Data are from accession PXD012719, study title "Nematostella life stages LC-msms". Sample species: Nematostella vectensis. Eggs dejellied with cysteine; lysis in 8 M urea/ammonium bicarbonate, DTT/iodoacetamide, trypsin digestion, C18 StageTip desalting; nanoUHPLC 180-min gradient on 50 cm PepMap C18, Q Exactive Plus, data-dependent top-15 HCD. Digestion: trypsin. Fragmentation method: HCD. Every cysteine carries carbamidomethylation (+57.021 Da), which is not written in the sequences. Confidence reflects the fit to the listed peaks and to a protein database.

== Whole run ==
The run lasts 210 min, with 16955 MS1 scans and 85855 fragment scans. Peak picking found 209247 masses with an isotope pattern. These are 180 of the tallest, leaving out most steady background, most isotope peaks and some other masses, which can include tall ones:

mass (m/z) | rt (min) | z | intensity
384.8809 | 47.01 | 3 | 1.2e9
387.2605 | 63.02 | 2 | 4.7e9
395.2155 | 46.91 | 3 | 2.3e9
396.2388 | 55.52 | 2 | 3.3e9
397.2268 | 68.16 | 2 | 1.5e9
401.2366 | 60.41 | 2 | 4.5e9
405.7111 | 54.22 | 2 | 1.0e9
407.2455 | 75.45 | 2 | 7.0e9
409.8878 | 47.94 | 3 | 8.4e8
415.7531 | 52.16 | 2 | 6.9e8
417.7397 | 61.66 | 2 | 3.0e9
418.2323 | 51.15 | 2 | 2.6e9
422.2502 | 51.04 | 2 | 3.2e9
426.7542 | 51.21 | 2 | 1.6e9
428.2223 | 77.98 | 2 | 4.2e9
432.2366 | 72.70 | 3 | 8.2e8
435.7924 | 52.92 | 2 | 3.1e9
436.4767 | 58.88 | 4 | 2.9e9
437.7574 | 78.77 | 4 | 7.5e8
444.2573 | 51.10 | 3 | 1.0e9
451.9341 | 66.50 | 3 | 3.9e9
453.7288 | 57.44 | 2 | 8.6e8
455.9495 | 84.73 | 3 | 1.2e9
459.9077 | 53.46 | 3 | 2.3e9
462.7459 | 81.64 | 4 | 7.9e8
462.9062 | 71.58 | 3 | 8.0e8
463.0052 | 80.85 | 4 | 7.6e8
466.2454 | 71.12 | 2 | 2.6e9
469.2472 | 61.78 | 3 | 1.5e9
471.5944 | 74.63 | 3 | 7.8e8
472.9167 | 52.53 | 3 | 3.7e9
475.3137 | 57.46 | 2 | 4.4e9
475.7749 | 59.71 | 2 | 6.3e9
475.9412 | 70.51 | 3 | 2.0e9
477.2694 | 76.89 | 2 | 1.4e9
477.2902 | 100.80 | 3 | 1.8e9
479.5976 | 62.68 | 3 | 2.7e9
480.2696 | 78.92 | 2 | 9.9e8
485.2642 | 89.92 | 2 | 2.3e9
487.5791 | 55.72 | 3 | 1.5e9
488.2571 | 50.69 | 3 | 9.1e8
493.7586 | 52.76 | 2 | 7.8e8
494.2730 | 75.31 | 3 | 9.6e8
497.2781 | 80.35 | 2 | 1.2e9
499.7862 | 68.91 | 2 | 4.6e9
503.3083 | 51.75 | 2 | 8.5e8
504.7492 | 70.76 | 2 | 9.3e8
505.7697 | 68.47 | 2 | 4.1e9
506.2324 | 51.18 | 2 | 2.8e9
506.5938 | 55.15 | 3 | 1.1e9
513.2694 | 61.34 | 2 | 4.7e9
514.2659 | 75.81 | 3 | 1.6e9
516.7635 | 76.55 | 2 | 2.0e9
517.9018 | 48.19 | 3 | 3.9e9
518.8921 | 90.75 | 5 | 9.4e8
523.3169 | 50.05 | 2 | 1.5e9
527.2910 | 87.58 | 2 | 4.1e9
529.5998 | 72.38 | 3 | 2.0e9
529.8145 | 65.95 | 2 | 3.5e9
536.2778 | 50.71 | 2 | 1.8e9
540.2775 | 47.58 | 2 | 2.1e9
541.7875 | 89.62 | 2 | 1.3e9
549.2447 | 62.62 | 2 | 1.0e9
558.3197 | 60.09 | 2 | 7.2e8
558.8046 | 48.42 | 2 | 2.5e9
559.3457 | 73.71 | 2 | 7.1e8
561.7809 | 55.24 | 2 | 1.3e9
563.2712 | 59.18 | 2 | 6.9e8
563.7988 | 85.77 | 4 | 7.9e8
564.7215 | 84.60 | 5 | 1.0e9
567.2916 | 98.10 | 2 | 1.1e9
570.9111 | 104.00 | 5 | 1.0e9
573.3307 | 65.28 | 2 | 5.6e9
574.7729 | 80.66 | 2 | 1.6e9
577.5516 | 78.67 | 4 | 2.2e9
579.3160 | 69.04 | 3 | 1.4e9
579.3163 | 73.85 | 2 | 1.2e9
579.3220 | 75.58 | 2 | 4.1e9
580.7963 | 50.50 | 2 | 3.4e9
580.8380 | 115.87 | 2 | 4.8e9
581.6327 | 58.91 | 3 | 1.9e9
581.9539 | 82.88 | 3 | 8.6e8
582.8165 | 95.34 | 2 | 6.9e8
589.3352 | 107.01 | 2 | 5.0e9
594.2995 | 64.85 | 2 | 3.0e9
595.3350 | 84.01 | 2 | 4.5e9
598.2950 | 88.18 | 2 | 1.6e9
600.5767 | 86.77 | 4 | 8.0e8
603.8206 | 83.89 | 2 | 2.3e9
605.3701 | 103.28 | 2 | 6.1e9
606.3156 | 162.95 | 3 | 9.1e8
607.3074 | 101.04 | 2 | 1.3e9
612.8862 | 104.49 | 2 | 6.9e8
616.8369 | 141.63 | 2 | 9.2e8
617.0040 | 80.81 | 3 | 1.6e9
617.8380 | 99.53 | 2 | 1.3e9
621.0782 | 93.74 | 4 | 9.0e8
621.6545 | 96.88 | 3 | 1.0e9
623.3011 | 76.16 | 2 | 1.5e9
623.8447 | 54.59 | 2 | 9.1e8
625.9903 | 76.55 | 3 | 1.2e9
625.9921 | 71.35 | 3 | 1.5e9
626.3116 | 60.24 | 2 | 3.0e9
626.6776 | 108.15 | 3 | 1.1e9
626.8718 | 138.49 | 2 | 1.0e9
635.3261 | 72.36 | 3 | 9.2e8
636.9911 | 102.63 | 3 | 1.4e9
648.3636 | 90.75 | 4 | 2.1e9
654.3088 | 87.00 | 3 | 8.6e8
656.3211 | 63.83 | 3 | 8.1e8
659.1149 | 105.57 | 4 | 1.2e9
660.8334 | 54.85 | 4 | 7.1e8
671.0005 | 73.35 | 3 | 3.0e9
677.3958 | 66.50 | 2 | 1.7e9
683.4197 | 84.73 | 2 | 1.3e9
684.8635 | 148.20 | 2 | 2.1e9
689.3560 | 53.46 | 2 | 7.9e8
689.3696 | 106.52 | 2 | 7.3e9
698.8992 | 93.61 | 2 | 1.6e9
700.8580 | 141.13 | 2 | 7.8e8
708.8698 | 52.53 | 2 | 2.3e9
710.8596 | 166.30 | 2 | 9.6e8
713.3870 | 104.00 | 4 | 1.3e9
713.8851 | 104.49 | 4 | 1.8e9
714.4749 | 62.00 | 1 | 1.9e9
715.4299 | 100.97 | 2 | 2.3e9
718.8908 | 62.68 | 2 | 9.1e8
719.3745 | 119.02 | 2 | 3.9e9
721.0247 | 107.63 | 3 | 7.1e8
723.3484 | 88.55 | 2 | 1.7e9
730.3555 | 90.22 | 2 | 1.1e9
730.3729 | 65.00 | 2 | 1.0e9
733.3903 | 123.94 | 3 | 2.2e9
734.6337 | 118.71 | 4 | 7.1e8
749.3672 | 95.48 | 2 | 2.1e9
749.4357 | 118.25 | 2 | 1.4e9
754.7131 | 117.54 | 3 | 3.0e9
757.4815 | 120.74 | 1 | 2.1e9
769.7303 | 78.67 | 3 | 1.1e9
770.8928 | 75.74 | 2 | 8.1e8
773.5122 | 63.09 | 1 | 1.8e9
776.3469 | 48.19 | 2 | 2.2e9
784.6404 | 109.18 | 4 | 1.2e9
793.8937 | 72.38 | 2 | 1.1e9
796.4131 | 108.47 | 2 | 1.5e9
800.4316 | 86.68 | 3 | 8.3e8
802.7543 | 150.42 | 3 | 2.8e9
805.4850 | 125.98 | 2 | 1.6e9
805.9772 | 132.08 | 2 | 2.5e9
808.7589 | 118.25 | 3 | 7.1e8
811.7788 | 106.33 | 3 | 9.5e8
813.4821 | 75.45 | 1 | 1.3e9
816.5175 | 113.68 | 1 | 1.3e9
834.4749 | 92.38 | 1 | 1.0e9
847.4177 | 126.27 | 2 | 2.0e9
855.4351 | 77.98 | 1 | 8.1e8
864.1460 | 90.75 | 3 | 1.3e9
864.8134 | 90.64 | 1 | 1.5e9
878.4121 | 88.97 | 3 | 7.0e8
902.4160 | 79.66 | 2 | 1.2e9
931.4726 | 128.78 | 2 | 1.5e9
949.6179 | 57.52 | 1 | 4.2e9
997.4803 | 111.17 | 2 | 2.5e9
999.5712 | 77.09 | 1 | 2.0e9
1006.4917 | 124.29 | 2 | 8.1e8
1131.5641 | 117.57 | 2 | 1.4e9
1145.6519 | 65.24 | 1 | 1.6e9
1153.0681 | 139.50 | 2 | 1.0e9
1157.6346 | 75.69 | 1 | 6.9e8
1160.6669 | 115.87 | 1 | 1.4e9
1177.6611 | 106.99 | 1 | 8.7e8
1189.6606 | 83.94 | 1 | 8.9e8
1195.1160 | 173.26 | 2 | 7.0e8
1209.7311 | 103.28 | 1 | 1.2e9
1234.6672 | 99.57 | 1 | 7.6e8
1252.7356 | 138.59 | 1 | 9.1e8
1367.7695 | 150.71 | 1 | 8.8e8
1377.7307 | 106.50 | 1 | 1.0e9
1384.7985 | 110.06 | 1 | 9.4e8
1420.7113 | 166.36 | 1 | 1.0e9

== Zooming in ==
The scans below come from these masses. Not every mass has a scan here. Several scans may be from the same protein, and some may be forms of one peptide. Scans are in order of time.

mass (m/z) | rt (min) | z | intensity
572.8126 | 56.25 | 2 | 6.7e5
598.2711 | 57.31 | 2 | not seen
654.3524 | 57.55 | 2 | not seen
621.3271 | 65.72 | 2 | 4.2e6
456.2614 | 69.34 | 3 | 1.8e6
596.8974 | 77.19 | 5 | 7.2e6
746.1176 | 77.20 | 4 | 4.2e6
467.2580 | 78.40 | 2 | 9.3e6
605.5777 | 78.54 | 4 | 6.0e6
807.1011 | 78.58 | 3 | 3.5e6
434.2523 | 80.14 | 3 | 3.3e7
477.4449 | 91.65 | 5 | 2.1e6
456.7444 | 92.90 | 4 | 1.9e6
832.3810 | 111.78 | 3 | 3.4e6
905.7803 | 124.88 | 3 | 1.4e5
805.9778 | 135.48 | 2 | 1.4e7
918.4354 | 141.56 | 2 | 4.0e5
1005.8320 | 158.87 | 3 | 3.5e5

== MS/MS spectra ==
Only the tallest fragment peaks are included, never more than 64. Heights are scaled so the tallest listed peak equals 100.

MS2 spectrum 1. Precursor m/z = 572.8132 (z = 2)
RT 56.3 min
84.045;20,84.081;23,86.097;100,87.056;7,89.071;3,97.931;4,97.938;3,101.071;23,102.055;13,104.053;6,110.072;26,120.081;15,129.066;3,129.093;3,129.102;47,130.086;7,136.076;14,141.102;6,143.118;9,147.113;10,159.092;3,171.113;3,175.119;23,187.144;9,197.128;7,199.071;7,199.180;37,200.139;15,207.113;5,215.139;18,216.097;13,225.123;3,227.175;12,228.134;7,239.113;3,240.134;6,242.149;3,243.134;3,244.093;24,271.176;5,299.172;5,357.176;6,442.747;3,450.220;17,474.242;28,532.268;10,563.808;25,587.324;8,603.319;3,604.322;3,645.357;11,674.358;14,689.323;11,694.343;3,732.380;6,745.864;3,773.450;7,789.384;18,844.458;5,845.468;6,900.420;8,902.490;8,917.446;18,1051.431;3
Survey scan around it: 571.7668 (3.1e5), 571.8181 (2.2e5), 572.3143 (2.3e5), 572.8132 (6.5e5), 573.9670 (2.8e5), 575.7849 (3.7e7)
Proposed sequence: LLQDSLGGNAR with an M+1 precursor [99%]
Source protein: Kinesin-like protein (NEMVEDRAFT_v1g166826, A7S5X0)
Matched peaks:
86.10 imm L/I
199.18 a2
474.24 y5
175.12 y1
101.07 imm Q
84.05 imm Q-NH3
789.38 y8
917.45 y9
450.22 y9-H2O²⁺
674.36 y7
227.18 b2
587.32 y6
900.42 y9-NH3
228.13 int(LGG)
87.06 imm N
357.18 int(LQD)

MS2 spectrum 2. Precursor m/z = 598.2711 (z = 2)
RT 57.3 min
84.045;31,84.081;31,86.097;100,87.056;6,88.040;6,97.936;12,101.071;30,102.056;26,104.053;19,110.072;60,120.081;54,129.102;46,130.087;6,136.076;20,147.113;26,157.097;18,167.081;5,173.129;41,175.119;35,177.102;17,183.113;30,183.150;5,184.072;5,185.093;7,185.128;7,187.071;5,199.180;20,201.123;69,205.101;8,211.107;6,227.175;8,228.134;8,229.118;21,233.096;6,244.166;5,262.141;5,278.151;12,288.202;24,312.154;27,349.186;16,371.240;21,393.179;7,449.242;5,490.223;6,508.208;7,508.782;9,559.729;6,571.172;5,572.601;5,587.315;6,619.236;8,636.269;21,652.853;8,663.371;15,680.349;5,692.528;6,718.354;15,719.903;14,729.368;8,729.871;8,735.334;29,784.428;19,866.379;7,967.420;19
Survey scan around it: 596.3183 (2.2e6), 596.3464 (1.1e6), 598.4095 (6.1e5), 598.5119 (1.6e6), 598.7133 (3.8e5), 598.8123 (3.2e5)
Proposed sequence: EVTMVQDDMK [99%]
Source protein: hydroxyacylglutathione hydrolase (NEMVEDRAFT_v1g149502, A7T7X9)
Matched peaks:
201.12 a2
129.10 y1-H2O
84.05 imm E-H2O
84.08 imm K-NH3
101.07 imm Q
735.33 y6
312.15 b3-H2O
102.06 a1
147.11 y1
636.27 y5
229.12 b2
104.05 imm M
967.42 y8
278.15 y2
619.24 y5-NH3
393.18 y3
866.38 y7
508.21 y4
130.09 y1-NH3
88.04 imm D
211.11 b2-H2O

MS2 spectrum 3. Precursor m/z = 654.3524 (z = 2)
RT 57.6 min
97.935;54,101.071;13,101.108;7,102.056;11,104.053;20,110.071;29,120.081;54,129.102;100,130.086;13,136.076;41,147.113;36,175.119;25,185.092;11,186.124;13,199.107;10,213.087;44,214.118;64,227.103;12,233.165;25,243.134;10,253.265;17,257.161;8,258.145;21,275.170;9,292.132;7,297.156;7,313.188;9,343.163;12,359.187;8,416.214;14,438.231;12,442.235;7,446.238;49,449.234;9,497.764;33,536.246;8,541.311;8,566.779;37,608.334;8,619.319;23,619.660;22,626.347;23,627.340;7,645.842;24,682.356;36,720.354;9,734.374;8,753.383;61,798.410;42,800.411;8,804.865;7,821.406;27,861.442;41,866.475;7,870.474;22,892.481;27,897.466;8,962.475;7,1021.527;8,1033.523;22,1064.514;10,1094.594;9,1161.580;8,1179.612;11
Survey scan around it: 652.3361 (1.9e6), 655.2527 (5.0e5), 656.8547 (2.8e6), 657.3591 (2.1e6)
Proposed sequence: KGTEPLPFYQK [99%]
Source protein: Mitochondrial dicarboxylate carrier (NEMVEDRAFT_v1g189804, A7SH35)
Matched peaks:
129.10 y1-H2O
120.08 imm F
136.08 imm Y
682.36 y5
147.11 y1
892.48 y7
645.84 precursor-NH3²⁺
626.35 b6
1033.52 b9
870.47 b8
258.15 y2-NH3
416.21 b4
101.07 imm Q
186.12 b2
130.09 y1-NH3
438.23 y3
1179.61 y10
102.06 imm E
275.17 y2
608.33 b6-H2O
257.16 y2-H2O
536.25 int(PFYQ)
1021.53 y8
1161.58 b10
101.11 a1

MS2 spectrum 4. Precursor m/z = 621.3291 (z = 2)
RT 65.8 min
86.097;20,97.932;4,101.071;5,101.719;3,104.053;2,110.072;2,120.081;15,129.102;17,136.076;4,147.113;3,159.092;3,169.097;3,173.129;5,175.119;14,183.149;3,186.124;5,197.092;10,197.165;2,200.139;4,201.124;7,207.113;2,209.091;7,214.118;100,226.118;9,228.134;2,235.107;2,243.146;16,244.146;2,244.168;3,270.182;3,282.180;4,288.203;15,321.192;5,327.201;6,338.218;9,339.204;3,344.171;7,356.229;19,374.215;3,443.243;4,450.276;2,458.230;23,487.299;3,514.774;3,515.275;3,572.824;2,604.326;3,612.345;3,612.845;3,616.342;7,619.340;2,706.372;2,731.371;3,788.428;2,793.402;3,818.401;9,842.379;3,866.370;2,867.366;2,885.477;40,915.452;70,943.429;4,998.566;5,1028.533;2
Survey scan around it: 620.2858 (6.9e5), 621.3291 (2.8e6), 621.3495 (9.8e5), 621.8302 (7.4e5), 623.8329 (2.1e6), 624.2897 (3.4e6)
Proposed sequence: VNIPSDELAQR [99%]
Source protein: Uncharacterized protein (NEMVEDRAFT_v1g238827, A7RJX0)
Matched peaks:
214.12 b2
915.45 y8
458.23 y8²⁺
86.10 imm L/I
175.12 y1
197.09 b2-NH3
818.40 y7
616.34 y5
327.20 b3
186.12 a2
101.07 imm Q
200.14 int(NI-CO)
487.30 y4
731.37 y6
374.22 y3
514.77 y9²⁺
1028.53 y9
228.13 int(NI)

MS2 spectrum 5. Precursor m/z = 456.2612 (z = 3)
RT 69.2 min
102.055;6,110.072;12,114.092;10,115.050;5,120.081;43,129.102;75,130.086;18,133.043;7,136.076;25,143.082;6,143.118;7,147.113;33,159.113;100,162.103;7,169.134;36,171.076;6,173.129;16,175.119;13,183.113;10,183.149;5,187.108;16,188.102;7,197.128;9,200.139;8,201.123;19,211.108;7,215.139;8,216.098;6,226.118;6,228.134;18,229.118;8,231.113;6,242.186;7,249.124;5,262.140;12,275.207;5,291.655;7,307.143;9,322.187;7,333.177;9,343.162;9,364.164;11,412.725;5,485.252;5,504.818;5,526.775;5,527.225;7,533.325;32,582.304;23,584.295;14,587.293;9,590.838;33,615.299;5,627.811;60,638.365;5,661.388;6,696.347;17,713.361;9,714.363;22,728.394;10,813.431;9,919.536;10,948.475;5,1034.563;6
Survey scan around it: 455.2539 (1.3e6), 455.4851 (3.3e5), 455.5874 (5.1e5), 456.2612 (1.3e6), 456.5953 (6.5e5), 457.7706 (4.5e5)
Proposed sequence: SVDGPVRLPIADK [95%]
Source protein: Tr-type G domain-containing protein (NEMVEDRAFT_v1g85083, A7RKR5)
Matched peaks:
159.11 a2
129.10 y1-H2O
147.11 y1
590.84 y11²⁺
533.33 y10²⁺
130.09 y1-NH3
187.11 b2
262.14 y2
333.18 y3
504.82 y9²⁺

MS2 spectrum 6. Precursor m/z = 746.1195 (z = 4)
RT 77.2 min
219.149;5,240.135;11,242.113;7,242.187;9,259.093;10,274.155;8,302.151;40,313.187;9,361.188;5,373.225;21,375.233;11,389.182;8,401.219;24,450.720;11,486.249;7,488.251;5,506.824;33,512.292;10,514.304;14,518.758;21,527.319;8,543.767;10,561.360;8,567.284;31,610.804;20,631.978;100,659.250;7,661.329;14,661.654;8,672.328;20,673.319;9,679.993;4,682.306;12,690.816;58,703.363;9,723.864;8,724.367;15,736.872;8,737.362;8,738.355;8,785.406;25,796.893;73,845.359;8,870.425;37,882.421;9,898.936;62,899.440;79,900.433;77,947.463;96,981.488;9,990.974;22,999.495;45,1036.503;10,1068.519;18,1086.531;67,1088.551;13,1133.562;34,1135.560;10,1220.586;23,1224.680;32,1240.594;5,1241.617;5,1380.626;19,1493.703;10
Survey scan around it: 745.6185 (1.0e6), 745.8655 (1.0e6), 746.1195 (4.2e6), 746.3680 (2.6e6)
Proposed sequence: LKGVEEEDVSPGFVLCSPHNLCHTVR with an M+2 precursor [99%]
Source protein: Tr-type G domain-containing protein (NEMVEDRAFT_v1g85083, A7RKR5)
Matched peaks:
631.98 y16³⁺
947.46 y16²⁺
899.44 y7
900.43 b8
796.89 y13²⁺
1086.53 b10
898.94 y15²⁺
690.82 y11²⁺
999.50 b9
302.15 int(PGF)
870.43 y14²⁺
1133.56 y9
567.28 y9²⁺
785.41 b7
401.22 int(PGFV)
1220.59 y10
990.97 y17²⁺
518.76 y8²⁺
672.33 y5
610.80 y10²⁺
1380.63 y11
1068.52 b10-H2O
514.30 int(PGFVL)
682.31 y11-NH3²⁺
375.23 y3
450.72 b8²⁺
512.29 y4
543.77 b10²⁺
1493.70 y12
1036.50 y8
259.09 int(EE)
882.42 b8-H2O
981.49 b9-H2O
242.19 b2
527.32 b5
738.36 y12-H2O²⁺
389.18 int(SPGF)
242.11 int(SPG)
1240.59 b12

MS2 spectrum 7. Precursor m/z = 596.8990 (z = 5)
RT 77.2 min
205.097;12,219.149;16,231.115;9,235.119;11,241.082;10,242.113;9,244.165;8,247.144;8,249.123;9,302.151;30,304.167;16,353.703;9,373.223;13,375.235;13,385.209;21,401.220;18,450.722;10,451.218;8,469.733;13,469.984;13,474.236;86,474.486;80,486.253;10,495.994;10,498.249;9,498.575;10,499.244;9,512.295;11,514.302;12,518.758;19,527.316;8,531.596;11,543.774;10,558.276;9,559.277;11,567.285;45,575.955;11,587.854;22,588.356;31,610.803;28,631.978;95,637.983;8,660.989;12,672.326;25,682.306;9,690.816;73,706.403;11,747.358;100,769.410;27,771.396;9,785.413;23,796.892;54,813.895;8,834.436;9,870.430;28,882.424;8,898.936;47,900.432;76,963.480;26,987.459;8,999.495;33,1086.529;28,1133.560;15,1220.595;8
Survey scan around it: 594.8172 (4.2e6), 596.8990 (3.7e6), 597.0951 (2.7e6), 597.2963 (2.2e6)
Proposed sequence: LKGVEEEDVSPGFVLCSPHNLCHTVR with an M+1 precursor [90%]
Source protein: Tr-type G domain-containing protein (NEMVEDRAFT_v1g85083, A7RKR5)
Matched peaks:
747.36 y12²⁺
631.98 y16³⁺
900.43 b8
690.82 y11²⁺
796.89 y13²⁺
898.94 y15²⁺
567.29 y9²⁺
999.50 b9
302.15 int(PGF)
610.80 y10²⁺
870.43 y14²⁺
1086.53 b10
963.48 b18-H2O²⁺
672.33 y5
785.41 b7
518.76 y8²⁺
401.22 int(PGFV)
219.15 int(FV-CO)
304.17 int(GFV)
1133.56 y9
375.24 y3
660.99 y17³⁺
514.30 int(PGFVL)
205.10 int(GF)
235.12 int(PH)
531.60 y13³⁺
512.30 y4
450.72 b8²⁺
498.58 y12³⁺
543.77 b10²⁺
242.11 int(SPG)
558.28 y9-H2O²⁺
682.31 y11-NH3²⁺
882.42 b8-H2O
247.14 int(FV)
1220.60 y10
527.32 b5

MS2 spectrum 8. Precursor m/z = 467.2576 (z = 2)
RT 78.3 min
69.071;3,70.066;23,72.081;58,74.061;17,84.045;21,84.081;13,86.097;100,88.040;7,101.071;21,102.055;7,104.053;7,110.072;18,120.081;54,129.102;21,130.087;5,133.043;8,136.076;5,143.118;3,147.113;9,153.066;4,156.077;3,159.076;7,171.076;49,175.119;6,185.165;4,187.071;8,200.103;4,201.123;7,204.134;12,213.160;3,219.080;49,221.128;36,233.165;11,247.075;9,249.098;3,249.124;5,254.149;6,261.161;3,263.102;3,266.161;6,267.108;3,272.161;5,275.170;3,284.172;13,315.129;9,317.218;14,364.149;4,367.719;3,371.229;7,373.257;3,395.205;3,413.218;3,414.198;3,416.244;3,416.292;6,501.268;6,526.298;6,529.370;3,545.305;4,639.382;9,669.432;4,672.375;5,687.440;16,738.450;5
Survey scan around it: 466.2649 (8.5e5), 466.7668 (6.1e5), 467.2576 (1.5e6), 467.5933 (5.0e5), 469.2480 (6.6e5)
Proposed sequence: DMGTIVLGK [99%]
Source protein: Tr-type G domain-containing protein (NEMVEDRAFT_v1g85083, A7RKR5)
Matched peaks:
86.10 imm L/I
72.08 imm V
219.08 a2
129.10 y1-H2O
74.06 imm T
687.44 y7
317.22 y3
84.08 imm K-NH3
204.13 y2
147.11 y1
247.08 b2
88.04 a1
371.23 int(GTIV)
104.05 imm M
254.15 int(GTI-H2O)
130.09 y1-NH3
272.16 int(GTI)
669.43 y7-H2O
529.37 y5

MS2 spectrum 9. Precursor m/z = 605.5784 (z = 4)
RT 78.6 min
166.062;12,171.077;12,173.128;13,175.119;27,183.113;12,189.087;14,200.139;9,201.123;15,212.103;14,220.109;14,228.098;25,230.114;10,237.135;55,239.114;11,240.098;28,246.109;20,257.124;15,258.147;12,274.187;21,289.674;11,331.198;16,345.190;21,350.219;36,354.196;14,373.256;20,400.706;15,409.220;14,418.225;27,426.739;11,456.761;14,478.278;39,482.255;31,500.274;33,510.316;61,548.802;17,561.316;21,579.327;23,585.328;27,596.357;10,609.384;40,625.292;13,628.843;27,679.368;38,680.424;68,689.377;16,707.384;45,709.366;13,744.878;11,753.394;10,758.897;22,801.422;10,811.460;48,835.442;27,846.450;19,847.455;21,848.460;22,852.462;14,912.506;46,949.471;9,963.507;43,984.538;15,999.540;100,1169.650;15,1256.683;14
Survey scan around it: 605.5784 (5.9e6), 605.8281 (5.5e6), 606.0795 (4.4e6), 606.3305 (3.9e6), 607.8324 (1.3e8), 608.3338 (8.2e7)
Proposed sequence: VHLQTQQQVTSGLSTMAVHVVR [99%]
Source protein: Mitochondrial dicarboxylate carrier (NEMVEDRAFT_v1g189804, A7SH35)
Matched peaks:
999.54 y9
680.42 y6
510.32 y4
237.14 b2
811.46 y7
912.51 y8
707.38 b6
963.51 b8
609.38 y5
478.28 b4
679.37 y13²⁺
350.22 b3
500.27 y9²⁺
482.26 b8²⁺
835.44 b7
418.23 b7²⁺
628.84 y12²⁺
175.12 y1
585.33 y11²⁺
228.10 int(TSG-H2O)
579.33 b5
561.32 b5-H2O
345.19 b6-H2O²⁺
274.19 y2
246.11 int(TSG)
373.26 y3
689.38 b6-H2O
201.12 int(VT)
1169.65 y11
257.12 int(QQ)
1256.68 y12
212.10 int(QT-H2O)
189.09 int(TS)
409.22 b7-H2O²⁺
354.20 b6²⁺
456.76 y8²⁺
173.13 int(VT-CO)
171.08 int(TS-H2O)
183.11 int(VT-H2O)
258.15 int(SGL)
230.11 int(QT)

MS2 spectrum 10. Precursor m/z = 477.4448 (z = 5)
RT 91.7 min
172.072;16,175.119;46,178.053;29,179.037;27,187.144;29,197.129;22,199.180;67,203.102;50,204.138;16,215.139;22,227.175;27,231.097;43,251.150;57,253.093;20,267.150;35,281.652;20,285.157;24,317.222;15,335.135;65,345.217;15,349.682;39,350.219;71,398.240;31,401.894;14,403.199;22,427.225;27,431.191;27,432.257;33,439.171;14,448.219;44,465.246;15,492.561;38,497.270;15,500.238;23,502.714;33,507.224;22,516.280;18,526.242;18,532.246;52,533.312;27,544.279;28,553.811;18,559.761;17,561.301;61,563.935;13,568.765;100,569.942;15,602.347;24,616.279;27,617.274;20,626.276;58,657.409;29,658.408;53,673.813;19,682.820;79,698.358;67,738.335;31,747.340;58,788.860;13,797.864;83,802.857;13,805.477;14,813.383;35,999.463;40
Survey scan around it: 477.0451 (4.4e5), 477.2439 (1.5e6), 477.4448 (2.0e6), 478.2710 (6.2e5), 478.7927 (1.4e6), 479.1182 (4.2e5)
Proposed sequence: unidentified

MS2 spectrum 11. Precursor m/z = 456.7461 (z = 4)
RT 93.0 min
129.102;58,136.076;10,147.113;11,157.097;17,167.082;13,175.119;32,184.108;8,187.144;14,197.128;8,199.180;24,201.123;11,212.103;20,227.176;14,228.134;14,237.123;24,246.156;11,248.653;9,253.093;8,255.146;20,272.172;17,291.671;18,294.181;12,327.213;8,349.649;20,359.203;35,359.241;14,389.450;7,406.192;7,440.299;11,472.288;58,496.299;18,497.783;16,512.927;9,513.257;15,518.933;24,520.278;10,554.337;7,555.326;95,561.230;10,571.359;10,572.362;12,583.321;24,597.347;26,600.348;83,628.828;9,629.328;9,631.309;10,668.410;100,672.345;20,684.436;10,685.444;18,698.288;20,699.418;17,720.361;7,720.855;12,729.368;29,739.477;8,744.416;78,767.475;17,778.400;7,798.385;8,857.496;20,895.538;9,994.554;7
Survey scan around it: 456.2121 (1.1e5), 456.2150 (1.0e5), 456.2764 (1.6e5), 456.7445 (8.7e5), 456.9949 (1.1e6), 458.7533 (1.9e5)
Proposed sequence: GVIPNSFDHIFTHIAR [99%]
Source protein: Kinesin-like protein (NEMVEDRAFT_v1g166826, A7S5X0)
Matched peaks:
744.42 y6
129.10 a2
175.12 y1
729.37 y12²⁺
597.35 y5
518.93 y13³⁺
672.35 y11²⁺
857.50 y7
698.29 int(PNSFDH)
496.30 y4
157.10 b2
497.78 y8²⁺
359.24 y3
720.86 y12-NH3²⁺
246.16 y2
561.23 int(PNSFD)
248.65 y4²⁺
629.33 y10²⁺ M+1
628.83 y10²⁺
720.36 y12-H2O²⁺
389.45 y13⁴⁺
994.55 y8

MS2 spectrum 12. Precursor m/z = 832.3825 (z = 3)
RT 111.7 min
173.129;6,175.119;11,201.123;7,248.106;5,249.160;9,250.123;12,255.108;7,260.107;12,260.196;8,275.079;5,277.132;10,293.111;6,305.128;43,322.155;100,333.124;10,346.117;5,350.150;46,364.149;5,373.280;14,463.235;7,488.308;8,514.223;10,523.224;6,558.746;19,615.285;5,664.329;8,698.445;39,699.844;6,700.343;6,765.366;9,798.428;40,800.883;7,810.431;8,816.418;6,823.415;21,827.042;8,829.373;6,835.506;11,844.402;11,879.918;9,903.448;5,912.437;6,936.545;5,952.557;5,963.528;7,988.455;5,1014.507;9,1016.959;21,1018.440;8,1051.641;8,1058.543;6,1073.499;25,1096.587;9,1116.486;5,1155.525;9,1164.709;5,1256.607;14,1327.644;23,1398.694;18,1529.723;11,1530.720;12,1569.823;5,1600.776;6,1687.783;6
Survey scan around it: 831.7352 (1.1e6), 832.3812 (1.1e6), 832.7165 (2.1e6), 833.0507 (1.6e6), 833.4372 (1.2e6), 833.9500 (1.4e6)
Proposed sequence: WYLGGCASAMAACCTHPLDLLK [99%]
Source protein: Mitochondrial dicarboxylate carrier (NEMVEDRAFT_v1g189804, A7SH35)
Matched peaks:
322.16 a2
350.15 b2
698.45 y6
1073.50 y20²⁺
1327.64 y11
1016.96 y19²⁺
1398.69 y12
1256.61 y10
373.28 y3
1530.72 y13 M+1
844.40 y15²⁺
1529.72 y13
835.51 y7
879.92 y16²⁺
765.37 y13²⁺
1096.59 y9
260.20 y2
488.31 y4
664.33 y11²⁺
800.88 y14²⁺
463.24 b3
1687.78 y15
1600.78 y14
700.34 y12²⁺ M+1
699.84 y12²⁺
275.08 int(GGC)
988.46 y18²⁺
936.55 y8
346.12 int(GGCA)

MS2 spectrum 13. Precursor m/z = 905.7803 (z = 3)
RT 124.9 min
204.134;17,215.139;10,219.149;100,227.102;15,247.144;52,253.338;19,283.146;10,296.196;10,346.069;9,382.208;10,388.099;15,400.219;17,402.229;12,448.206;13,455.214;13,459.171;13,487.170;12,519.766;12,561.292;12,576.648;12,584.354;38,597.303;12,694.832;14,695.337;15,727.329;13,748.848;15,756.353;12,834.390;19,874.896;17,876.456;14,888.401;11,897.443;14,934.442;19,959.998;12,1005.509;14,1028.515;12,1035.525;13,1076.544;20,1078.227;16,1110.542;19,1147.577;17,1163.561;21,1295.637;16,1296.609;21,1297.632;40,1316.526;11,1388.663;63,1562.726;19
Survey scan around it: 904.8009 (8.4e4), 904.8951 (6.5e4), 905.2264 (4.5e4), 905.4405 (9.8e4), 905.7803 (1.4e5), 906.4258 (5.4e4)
Proposed sequence: DRLPDAVEQCIQAAAAEYEPAIQR with an M+1 precursor [90%]
Source protein: Vacuolar protein sorting-associated protein 16 homolog (NEMVEDRAFT_v1g228040, A7RHU4)
Matched peaks:
1297.63 b11
584.35 y5
1076.54 y9
1147.58 y10
876.46 y7
1005.51 y8
597.30 b5

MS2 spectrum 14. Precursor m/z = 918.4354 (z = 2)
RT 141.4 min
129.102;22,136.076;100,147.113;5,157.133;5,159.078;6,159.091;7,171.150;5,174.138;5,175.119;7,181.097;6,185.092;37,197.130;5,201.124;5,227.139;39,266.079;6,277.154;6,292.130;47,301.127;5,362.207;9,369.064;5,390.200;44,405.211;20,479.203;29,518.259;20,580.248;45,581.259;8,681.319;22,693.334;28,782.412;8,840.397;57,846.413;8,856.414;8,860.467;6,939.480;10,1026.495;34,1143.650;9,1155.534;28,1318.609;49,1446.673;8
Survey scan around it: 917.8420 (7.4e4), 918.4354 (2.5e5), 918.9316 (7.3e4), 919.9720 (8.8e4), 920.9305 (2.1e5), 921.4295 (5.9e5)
Proposed sequence: [Acetyl]-ALYQYESVFITGCSR [99%]
Source protein: C-factor (NEMVEDRAFT_v1g158927, A7RI22)
Matched peaks:
136.08 imm Y
840.40 y7
1318.61 y11
292.13 int(YQ)
580.25 y5
390.20 b3
227.14 b2
1026.50 y9
479.20 y4
1155.53 y10
693.33 y6
681.32 b5
518.26 b4
405.21 int(LYQ)
939.48 y8
362.21 a3
1446.67 y12
175.12 y1
277.15 int(LY)

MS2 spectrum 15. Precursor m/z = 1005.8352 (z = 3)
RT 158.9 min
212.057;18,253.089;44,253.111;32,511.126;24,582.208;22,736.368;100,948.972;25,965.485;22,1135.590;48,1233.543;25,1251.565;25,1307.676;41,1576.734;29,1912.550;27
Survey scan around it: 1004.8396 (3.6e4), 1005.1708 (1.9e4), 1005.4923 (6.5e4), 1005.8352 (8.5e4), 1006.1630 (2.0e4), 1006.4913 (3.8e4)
Proposed sequence: DNMVTHFTASFIAGTIATGITQPFDVMK with an M+2 precursor [60%]
Source protein: Mitochondrial dicarboxylate carrier (NEMVEDRAFT_v1g189804, A7SH35), if the peptide is right
Matched peaks:
736.37 y6
1135.59 y10
1307.68 y12
1576.73 b15-NH3
1233.54 b11-H2O
1251.57 b11
965.49 y8

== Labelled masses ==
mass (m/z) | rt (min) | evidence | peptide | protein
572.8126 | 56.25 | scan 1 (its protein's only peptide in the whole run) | LLQDSLGGNAR with an M+1 precursor | Kinesin-like protein (A7S5X0) (rests on one peptide)
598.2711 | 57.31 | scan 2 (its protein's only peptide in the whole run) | EVTMVQDDMK | hydroxyacylglutathione hydrolase (A7T7X9) (rests on one peptide)
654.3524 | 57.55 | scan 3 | KGTEPLPFYQK | Mitochondrial dicarboxylate carrier (A7SH35)
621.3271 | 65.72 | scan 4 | VNIPSDELAQR | Uncharacterized protein (A7RJX0)
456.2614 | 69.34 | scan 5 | SVDGPVRLPIADK | Tr-type G domain-containing protein (A7RKR5)
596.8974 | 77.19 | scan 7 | LKGVEEEDVSPGFVLCSPHNLCHTVR with an M+1 precursor | Tr-type G domain-containing protein (A7RKR5)
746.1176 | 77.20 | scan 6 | LKGVEEEDVSPGFVLCSPHNLCHTVR with an M+2 precursor | Tr-type G domain-containing protein (A7RKR5)
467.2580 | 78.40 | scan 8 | DMGTIVLGK | Tr-type G domain-containing protein (A7RKR5)
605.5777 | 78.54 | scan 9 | VHLQTQQQVTSGLSTMAVHVVR | Mitochondrial dicarboxylate carrier (A7SH35)
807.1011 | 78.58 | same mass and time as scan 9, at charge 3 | VHLQTQQQVTSGLSTMAVHVVR | Mitochondrial dicarboxylate carrier (A7SH35)
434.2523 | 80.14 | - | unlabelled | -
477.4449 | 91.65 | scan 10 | unlabelled | -
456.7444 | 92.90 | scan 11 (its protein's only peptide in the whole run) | GVIPNSFDHIFTHIAR | Kinesin-like protein (A7S5X0) (rests on one peptide)
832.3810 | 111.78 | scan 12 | WYLGGCASAMAACCTHPLDLLK | Mitochondrial dicarboxylate carrier (A7SH35)
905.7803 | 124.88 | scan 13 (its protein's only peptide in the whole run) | DRLPDAVEQCIQAAAAEYEPAIQR with an M+1 precursor | Vacuolar protein sorting-associated protein 16 homolog (A7RHU4) (rests on one peptide)
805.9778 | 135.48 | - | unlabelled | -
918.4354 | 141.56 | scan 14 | [Acetyl]-ALYQYESVFITGCSR | C-factor (A7RI22)
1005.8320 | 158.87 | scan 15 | DNMVTHFTASFIAGTIATGITQPFDVMK with an M+2 precursor (uncertain) | Mitochondrial dicarboxylate carrier (A7SH35), if the peptide is right

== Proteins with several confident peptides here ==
- Scans 1 and 11: 2 peptides of Kinesin-like protein (NEMVEDRAFT_v1g166826, A7S5X0). These scans cover residues 98-113 and 281-291 of its 734 residues.
- Scans 3, 9 and 12: 3 peptides of Mitochondrial dicarboxylate carrier (NEMVEDRAFT_v1g189804, A7SH35). These scans cover residues 23-66 and 104-114 of its 299 residues. Scan 15 may belong here too.
- Scans 5, 6, 7 and 8: 3 peptides of Tr-type G domain-containing protein (NEMVEDRAFT_v1g85083, A7RKR5). These scans cover residues 254-266, 269-277 and 323-348 of its 453 residues.